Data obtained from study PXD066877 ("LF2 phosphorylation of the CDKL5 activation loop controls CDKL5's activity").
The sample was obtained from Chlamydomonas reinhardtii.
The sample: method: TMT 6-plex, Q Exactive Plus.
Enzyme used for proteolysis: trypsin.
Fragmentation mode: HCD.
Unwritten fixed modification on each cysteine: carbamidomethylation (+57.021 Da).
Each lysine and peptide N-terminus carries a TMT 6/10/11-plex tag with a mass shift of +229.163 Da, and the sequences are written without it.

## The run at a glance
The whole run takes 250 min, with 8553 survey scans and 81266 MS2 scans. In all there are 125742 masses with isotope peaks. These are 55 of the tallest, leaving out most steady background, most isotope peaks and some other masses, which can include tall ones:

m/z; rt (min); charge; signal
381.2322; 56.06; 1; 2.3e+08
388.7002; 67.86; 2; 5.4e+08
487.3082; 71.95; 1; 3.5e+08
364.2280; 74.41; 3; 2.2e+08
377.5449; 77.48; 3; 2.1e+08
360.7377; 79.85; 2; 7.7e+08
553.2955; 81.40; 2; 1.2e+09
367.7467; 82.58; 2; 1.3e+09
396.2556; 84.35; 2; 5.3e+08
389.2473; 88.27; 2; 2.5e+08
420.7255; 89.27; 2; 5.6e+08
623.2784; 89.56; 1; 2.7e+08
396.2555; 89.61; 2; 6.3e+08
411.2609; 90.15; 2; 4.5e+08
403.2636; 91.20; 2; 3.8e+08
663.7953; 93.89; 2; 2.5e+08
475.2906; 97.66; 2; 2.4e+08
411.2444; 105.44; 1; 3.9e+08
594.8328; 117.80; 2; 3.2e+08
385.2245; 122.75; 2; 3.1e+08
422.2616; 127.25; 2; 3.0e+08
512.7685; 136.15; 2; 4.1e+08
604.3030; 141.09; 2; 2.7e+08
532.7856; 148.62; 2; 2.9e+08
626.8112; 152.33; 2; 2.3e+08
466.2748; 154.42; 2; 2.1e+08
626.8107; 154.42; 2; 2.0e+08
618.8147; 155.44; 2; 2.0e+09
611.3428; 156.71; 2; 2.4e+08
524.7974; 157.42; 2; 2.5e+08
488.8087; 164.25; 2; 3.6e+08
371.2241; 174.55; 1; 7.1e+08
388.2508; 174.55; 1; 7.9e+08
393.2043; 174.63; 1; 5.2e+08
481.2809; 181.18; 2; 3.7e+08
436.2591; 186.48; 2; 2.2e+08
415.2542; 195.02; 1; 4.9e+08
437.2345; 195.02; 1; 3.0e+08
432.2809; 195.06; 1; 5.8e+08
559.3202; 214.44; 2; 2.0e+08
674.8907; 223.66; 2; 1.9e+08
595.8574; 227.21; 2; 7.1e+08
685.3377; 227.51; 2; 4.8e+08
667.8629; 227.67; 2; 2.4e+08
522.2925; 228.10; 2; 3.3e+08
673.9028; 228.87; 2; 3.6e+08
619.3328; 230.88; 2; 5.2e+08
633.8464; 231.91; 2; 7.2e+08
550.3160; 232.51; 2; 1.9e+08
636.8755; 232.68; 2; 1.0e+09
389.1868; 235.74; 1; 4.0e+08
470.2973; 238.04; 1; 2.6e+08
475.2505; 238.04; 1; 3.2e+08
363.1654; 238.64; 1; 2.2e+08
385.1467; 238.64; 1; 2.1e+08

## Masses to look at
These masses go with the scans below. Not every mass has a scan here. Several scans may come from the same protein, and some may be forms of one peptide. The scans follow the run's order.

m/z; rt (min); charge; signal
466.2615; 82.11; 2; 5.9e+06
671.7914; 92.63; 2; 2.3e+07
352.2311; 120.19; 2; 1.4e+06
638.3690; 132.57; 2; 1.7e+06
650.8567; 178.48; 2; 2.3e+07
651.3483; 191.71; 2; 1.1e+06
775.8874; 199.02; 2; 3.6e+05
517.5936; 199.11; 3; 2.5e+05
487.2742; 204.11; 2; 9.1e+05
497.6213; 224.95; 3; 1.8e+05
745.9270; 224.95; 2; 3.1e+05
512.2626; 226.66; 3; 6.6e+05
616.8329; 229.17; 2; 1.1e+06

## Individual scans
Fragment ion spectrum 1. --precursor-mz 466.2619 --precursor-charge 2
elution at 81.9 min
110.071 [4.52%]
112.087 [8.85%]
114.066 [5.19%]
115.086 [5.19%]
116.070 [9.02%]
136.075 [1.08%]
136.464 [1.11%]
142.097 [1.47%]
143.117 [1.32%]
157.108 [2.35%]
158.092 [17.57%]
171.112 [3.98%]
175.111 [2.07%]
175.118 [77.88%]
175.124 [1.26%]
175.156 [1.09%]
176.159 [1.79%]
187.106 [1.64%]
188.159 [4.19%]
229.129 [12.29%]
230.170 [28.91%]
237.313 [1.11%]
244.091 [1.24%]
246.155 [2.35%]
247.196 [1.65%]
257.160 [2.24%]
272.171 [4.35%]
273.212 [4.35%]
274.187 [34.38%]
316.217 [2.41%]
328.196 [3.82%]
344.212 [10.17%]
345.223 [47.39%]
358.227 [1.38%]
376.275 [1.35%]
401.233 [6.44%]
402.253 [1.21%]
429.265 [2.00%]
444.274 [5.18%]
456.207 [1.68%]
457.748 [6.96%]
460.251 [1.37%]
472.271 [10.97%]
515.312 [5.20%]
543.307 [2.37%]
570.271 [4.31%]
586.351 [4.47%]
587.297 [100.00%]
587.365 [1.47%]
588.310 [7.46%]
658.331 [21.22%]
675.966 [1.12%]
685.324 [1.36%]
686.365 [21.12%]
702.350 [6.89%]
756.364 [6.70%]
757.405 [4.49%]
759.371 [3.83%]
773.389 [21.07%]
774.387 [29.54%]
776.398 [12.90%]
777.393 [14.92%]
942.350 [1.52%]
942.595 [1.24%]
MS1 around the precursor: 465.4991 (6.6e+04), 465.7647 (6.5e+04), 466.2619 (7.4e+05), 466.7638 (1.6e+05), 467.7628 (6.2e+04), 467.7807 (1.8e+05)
Fragment assignments:
112.087 → imm(R-17)
143.117 → VA-28 internal
157.108 → y1-18
158.092 → y1-17
171.112 → VA internal
175.118 → y1
229.129 → y2-17
230.170 → cleaved tag
244.091 → GAD internal
246.155 → y2
316.217 → a1
328.196 → y3-17
344.212 → b1
345.223 → y3
401.233 → b2
444.274 → a3
457.748 → precursor-17^2+
460.251 → y4
472.271 → b3
570.271 → b4-17
587.297 → b4
588.310 → y6
686.365 → b5
757.405 → b6
Call: NGADVAR (confidence 0.90)
Source protein: Guanosine nucleotide diphosphate dissociation inhibitor (CHLRE_09g388467v5, A8J146)

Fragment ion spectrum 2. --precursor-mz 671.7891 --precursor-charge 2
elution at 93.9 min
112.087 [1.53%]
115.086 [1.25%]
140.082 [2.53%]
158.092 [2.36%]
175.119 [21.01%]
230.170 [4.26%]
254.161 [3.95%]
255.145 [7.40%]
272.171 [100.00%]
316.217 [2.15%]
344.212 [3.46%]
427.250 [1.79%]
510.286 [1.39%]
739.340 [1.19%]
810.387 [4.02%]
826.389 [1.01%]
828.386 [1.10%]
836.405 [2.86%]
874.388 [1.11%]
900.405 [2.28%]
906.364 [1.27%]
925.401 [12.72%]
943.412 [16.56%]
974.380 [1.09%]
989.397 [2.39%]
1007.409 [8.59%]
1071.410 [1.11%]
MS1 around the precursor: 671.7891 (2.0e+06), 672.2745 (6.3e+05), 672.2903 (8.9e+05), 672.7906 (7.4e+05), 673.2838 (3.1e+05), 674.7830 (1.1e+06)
Fragment assignments: no assignments
Call: unassigned

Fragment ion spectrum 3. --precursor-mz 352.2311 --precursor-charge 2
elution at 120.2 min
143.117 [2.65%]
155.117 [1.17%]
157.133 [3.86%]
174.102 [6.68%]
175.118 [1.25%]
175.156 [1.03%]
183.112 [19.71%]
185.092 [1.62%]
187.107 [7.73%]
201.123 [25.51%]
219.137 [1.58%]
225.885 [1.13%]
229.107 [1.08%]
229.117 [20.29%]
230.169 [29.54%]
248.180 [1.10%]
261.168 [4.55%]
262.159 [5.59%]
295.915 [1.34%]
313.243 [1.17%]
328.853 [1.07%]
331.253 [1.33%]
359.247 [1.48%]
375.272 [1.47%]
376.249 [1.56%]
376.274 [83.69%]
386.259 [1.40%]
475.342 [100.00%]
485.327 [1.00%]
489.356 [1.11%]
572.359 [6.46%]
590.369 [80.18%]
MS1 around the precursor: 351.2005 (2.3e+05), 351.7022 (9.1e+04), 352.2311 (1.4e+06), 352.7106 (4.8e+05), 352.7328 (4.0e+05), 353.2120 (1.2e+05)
Fragment assignments: no assignments
Call: unknown

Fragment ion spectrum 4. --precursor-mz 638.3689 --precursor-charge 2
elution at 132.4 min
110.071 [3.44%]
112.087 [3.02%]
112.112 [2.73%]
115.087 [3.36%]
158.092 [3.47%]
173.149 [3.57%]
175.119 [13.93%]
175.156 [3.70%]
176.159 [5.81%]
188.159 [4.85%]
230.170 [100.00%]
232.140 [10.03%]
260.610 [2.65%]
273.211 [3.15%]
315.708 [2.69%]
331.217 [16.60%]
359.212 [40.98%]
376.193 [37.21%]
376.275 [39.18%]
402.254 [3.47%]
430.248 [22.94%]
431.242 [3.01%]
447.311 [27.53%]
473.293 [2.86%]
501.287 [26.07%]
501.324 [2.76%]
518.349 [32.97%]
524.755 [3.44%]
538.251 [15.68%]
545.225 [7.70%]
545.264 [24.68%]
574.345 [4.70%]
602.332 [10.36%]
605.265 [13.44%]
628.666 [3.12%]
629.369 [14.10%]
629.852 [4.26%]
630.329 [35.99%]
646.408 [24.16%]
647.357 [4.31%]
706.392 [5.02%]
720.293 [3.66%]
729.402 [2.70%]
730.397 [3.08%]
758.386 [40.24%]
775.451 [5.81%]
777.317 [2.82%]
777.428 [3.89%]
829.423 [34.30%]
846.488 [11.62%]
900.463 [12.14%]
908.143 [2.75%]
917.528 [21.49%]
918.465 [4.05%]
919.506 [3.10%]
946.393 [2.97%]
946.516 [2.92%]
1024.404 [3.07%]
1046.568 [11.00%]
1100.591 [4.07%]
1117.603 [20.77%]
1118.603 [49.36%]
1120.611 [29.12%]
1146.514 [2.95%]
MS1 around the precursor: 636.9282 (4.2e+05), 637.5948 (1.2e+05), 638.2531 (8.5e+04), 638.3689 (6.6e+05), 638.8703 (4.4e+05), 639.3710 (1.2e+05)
Fragment assignments:
230.170 → cleaved tag
331.217 → a1
359.212 → b1
376.275 → y1
402.254 → a2
430.248 → b2
447.311 → y2
473.293 → a3
501.287 → b3
501.324 → y3-17
518.349 → y3
602.332 → a4
629.369 → precursor-18^2+
629.852 → precursor-17^2+
630.329 → b4
646.408 → y4
730.397 → a5
758.386 → b5
775.451 → y5
829.423 → b6
846.488 → y6
900.463 → b7
917.528 → y7
Call: EAAEQAAK (confidence 0.99)
Source protein: Methionine synthase reductase (CHLRE_16g683550v5, A0A2K3CUX5)

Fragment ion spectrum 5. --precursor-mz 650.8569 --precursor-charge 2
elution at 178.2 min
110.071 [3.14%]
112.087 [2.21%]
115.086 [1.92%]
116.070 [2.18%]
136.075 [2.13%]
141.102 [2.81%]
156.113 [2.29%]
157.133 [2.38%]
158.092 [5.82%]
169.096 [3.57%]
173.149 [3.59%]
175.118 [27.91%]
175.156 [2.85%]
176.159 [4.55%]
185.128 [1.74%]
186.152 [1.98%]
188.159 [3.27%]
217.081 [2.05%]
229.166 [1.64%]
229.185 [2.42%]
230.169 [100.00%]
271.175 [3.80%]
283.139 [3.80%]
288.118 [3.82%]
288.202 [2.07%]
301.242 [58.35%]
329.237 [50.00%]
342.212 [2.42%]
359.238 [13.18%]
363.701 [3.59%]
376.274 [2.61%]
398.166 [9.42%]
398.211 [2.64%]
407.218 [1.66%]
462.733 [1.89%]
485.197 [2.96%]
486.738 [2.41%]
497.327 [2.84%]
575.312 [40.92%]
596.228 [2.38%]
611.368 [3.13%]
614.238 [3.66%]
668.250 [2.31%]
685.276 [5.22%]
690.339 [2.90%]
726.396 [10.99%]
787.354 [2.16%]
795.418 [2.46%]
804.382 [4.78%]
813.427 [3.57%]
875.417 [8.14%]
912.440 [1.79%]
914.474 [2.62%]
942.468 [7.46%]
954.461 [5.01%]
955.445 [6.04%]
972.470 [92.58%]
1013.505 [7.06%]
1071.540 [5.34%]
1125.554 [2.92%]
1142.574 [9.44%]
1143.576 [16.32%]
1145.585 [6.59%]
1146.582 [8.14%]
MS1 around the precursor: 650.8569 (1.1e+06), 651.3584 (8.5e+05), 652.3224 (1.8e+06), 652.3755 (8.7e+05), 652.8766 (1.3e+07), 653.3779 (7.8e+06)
Fragment assignments:
112.087 → imm(R-17)
141.102 → PA-28 internal
157.133 → AL-28 internal
158.092 → y1-17
169.096 → PA internal
175.118 → y1
185.128 → AL internal
217.081 → SE internal
230.169 → cleaved tag
271.175 → y2-17
283.139 → PAN internal
288.118 → SEA internal
288.202 → y2
301.242 → a1
329.237 → b1
342.212 → y3-17
359.238 → y3
398.166 → PAND internal
485.197 → PANDS internal
486.738 → y9^2+
497.327 → b3
575.312 → y5
611.368 → b4
614.238 → PANDSE internal
690.339 → y6
726.396 → b5
787.354 → y7-17
795.418 → b6-18
804.382 → y7
813.427 → b6
875.417 → y8
914.474 → a7
942.468 → b7
954.461 → y9-18
955.445 → y9-17
972.470 → y9
1013.505 → b8
Call: VPANDSEALR (confidence 0.99)
Source protein: Guanosine nucleotide diphosphate dissociation inhibitor (CHLRE_09g388467v5, A8J146)

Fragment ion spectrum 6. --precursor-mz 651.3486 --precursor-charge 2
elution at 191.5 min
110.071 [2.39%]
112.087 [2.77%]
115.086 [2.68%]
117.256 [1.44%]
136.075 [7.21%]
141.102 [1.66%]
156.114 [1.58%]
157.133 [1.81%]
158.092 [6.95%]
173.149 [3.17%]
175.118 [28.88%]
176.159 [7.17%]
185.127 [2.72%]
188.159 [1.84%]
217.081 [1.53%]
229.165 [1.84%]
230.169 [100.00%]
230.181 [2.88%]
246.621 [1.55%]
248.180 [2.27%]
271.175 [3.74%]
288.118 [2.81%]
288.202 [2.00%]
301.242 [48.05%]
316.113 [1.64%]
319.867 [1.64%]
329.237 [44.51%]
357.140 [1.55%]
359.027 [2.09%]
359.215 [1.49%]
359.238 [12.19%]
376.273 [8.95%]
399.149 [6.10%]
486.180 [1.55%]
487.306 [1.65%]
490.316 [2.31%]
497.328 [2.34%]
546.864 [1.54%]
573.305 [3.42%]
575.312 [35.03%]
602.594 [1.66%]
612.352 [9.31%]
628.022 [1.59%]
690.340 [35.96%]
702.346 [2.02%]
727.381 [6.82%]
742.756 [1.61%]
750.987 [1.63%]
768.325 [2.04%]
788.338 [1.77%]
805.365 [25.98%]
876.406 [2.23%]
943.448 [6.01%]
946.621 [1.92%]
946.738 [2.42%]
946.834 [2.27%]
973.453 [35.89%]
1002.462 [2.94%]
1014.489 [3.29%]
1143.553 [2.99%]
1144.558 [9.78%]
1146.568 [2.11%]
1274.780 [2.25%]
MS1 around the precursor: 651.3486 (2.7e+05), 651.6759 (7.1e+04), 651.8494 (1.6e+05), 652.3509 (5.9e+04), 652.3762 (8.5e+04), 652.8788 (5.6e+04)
Against scan 5, the neutral mass is about 0.98 Da heavier. Shared peaks include that scan's b1, b3, y1, y2, y3, y5 and y6. Shifted by that mass: scan 5's b4 to 612.352, b5 to 727.381, b7 to 943.448, b8 to 1014.489, y7 to 805.365.
Fragment assignments:
112.087 → imm(R-17)
157.133 → AL-28 internal
158.092 → y1-17
175.118 → y1
185.127 → AL internal
217.081 → SE internal
230.169 → cleaved tag
271.175 → y2-17
288.118 → SEA internal
288.202 → y2
301.242 → a1
329.237 → b1
359.238 → y3
399.149 → PAN(+0.98)D internal
486.180 → PAN(+0.98)DS internal
497.328 → b3
575.312 → y5
612.352 → b4
690.340 → y6
727.381 → b5
788.338 → y7-17
805.365 → y7
876.406 → y8
943.448 → b7
973.453 → y9
1014.489 → b8
Call: VPAN(+0.98)DSEALR (confidence 0.99)
Source protein: Guanosine nucleotide diphosphate dissociation inhibitor (CHLRE_09g388467v5, A8J146)

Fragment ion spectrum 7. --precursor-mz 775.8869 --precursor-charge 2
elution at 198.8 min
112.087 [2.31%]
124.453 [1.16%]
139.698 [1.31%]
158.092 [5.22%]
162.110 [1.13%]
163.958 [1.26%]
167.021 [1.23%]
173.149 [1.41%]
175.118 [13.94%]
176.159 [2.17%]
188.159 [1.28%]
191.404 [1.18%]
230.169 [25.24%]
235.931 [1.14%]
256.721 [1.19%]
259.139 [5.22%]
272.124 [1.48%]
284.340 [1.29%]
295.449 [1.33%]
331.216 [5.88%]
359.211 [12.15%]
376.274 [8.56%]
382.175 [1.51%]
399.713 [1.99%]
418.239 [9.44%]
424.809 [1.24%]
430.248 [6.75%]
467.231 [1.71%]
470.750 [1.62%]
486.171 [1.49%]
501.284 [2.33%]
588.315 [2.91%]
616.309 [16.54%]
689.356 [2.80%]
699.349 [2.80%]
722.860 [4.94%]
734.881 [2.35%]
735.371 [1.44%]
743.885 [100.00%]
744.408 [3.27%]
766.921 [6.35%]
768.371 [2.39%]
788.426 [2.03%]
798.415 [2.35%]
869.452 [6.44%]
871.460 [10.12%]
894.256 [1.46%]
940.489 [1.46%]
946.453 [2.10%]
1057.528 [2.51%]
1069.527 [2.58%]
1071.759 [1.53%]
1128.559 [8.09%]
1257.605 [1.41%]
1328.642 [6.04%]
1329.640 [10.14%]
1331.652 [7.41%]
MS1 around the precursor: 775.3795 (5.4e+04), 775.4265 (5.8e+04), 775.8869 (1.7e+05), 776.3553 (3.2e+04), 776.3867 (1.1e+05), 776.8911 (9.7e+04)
Fragment assignments:
112.087 → imm(R-17)
158.092 → y1-17
175.118 → y1
230.169 → cleaved tag
259.139 → y2-17
272.124 → AAE internal
331.216 → a1
359.211 → b1
418.239 → y4
430.248 → b2
501.284 → b3
588.315 → a4
616.309 → b4
689.356 → y7
699.349 → b5-64
743.885 → precursor-64^2+
788.426 → y8
798.415 → b6-64
869.452 → b7-64
871.460 → y9-64
940.489 → b8-64
1057.528 → y11-64
1069.527 → b9-64
1128.559 → y12-64
Call: EAADM(+15.99)VAAEAATR (confidence 0.90)
Source protein: Methionine synthase reductase (CHLRE_16g683550v5, A0A2K3CUX5)

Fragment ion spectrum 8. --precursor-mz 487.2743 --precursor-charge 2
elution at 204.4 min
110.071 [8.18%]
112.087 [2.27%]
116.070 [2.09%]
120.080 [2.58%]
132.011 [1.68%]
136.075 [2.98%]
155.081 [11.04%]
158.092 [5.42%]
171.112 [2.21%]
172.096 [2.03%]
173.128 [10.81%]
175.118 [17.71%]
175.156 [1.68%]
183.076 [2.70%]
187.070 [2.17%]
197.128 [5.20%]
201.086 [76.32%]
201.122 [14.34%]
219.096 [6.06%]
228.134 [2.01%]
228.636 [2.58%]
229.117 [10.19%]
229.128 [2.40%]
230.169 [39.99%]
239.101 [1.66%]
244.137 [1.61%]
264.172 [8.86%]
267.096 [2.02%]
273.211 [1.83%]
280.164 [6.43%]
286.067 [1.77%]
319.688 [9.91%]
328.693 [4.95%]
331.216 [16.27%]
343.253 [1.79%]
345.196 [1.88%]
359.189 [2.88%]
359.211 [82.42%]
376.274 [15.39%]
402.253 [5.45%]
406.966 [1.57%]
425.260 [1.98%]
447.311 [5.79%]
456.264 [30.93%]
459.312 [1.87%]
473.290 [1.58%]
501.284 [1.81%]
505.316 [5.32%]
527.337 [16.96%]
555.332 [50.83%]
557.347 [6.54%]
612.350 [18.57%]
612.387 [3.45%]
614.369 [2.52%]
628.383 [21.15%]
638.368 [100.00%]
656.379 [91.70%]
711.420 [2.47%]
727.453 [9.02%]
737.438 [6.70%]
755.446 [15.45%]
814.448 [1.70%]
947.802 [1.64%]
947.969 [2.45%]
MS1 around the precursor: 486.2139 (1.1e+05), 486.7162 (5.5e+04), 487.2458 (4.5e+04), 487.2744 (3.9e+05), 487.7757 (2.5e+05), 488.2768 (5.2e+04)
Fragment assignments:
173.128 → VT-28 internal
197.128 → PV internal
201.086 → y2-18
201.122 → VT internal
219.096 → y2
229.117 → VE internal
230.169 → cleaved tag
331.216 → a1
359.211 → b1
456.264 → b2
527.337 → a3
555.332 → b3
628.383 → a4
638.368 → b4-18
656.379 → b4
727.453 → a5
737.438 → b5-18
755.446 → b5
Call: EPVTVEA (confidence 0.50)
Source protein: Guanosine nucleotide diphosphate dissociation inhibitor (CHLRE_09g388467v5, A8J146), if the peptide is right

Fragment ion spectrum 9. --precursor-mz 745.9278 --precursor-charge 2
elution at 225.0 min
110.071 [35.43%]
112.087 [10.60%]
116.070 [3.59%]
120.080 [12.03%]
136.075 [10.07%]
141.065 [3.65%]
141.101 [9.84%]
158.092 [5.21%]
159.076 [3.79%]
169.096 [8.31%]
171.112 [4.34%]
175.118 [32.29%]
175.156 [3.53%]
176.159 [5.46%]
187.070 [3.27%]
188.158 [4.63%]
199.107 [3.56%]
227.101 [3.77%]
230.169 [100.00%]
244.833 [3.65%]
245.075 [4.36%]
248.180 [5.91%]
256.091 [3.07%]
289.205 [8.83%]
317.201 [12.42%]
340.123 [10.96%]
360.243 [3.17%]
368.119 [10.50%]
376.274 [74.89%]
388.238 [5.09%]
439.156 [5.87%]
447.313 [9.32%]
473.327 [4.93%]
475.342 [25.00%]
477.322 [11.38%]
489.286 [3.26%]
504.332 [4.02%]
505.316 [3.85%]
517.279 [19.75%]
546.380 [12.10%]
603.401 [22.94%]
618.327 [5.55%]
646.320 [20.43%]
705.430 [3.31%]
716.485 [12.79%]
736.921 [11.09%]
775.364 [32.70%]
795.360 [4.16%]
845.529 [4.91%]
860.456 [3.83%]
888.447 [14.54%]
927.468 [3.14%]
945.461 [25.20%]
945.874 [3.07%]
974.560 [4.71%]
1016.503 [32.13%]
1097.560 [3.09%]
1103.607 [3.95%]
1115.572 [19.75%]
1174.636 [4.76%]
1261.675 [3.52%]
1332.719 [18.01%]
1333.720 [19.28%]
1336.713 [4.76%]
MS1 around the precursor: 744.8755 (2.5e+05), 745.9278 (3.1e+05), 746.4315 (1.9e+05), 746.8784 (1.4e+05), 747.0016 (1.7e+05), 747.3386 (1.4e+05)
Fragment assignments:
171.112 → LG internal
230.169 → cleaved tag
289.205 → a1
317.201 → b1
360.243 → a2
376.274 → y1
388.238 → b2
475.342 → y2
489.286 → a3
517.279 → b3
546.380 → y3
603.401 → y4
618.327 → a4
646.320 → b4
716.485 → y5
736.921 → precursor-18^2+
775.364 → b5
845.529 → y6
860.456 → a6
888.447 → b6
945.461 → b7
974.560 → y7
1016.503 → b8
1097.560 → b9-18
1103.607 → y8
1115.572 → b9
1174.636 → y9
Call: SAEEELGAVK (confidence 0.99)
Source protein: Uncharacterized protein (CHLRE_06g278179v5, A0A2K3DP34)

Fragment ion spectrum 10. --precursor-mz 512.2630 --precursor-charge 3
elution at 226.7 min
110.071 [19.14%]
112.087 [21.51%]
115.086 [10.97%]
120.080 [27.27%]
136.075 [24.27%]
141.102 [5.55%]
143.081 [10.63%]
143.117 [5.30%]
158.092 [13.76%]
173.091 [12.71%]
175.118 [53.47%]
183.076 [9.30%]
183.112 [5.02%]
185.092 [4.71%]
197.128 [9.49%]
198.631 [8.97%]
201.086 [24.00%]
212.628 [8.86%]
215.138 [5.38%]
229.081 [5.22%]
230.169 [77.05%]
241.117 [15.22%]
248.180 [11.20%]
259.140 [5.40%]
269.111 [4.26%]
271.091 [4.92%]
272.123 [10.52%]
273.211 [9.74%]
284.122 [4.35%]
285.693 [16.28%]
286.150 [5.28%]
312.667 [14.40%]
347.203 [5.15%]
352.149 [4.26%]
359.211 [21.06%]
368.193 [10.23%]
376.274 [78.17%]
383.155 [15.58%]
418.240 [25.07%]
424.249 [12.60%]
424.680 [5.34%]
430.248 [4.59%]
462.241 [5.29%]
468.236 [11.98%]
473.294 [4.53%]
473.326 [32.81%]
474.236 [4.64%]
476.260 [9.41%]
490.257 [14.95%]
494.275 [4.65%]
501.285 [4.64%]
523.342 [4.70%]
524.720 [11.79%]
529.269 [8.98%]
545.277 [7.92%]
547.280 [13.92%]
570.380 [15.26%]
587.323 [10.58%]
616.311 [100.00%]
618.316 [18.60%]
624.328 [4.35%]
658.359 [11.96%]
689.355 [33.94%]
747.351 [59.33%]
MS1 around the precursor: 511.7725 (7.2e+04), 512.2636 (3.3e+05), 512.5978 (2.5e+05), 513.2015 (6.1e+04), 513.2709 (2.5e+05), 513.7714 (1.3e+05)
Against scan 7, this peptide measures about 15.99 Da lighter. The peaks in common include that scan's b1, b2, b3, b4, y1, y4 and y7.
Fragment assignments:
112.087 → imm(R-17)
158.092 → y1-17
175.118 → y1
230.169 → cleaved tag
259.140 → y2-17
272.123 → AAE internal
347.203 → y3
359.211 → b1
418.240 → y4
430.248 → b2
473.294 → a3
501.285 → b3
529.269 → y5-18
547.280 → y5
616.311 → b4
618.316 → y6
689.355 → y7
747.351 → b5
Call: EAADMVAAEAATR (confidence 0.99)
Source protein: Methionine synthase reductase (CHLRE_16g683550v5, A0A2K3CUX5)

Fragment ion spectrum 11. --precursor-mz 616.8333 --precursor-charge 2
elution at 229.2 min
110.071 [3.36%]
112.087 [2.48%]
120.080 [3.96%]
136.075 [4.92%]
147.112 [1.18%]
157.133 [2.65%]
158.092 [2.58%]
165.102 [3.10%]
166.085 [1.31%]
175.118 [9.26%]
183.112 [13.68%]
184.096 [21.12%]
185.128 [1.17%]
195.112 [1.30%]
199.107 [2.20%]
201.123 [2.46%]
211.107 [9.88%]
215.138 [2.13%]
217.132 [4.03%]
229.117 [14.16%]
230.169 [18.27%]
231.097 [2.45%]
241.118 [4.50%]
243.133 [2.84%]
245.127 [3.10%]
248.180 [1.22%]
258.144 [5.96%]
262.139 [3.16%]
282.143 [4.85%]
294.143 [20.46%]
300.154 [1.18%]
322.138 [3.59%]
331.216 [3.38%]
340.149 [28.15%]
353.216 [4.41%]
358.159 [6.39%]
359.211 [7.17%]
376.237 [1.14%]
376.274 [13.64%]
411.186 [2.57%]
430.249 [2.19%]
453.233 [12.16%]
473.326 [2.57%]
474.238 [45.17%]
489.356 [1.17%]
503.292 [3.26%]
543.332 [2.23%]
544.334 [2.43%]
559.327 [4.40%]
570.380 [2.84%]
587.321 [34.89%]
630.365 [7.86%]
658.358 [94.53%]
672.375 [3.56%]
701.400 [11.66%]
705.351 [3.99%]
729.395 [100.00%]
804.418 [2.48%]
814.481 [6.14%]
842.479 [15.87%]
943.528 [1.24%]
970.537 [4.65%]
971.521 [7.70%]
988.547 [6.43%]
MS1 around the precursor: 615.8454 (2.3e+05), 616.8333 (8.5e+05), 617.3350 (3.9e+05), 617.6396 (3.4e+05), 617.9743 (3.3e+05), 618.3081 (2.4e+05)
Fragment assignments: no assignments
Call: not identified

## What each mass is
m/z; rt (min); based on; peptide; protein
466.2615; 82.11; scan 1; NGADVAR; Guanosine nucleotide diphosphate dissociation inhibitor (A8J146)
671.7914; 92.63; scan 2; unlabelled; -
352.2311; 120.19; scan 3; unlabelled; -
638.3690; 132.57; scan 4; EAAEQAAK; Methionine synthase reductase (A0A2K3CUX5)
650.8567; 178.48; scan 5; VPANDSEALR; Guanosine nucleotide diphosphate dissociation inhibitor (A8J146)
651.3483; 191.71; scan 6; VPAN(+0.98)DSEALR; Guanosine nucleotide diphosphate dissociation inhibitor (A8J146)
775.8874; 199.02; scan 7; EAADM(+15.99)VAAEAATR; Methionine synthase reductase (A0A2K3CUX5)
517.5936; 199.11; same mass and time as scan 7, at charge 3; EAADM(+15.99)VAAEAATR; Methionine synthase reductase (A0A2K3CUX5)
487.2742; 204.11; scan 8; EPVTVEA (uncertain); Guanosine nucleotide diphosphate dissociation inhibitor (A8J146), if the peptide is right
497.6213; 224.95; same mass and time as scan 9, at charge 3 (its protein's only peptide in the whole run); SAEEELGAVK; Uncharacterized protein (A0A2K3DP34) (rests on one peptide)
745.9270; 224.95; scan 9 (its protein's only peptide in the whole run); SAEEELGAVK; Uncharacterized protein (A0A2K3DP34) (rests on one peptide)
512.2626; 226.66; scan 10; EAADMVAAEAATR; Methionine synthase reductase (A0A2K3CUX5)
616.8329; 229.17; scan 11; unlabelled; -

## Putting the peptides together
- Scans 1, 5 and 6: 2 peptides of Guanosine nucleotide diphosphate dissociation inhibitor (CHLRE_09g388467v5, A8J146). These scans cover residues 118-127 and 271-277 of its 442 residues. Scan 8 may belong here too.
- Scans 4, 7 and 10: 2 peptides of Methionine synthase reductase (CHLRE_16g683550v5, A0A2K3CUX5). These scans cover residues 978-985 and 1045-1057 of its 1772 residues.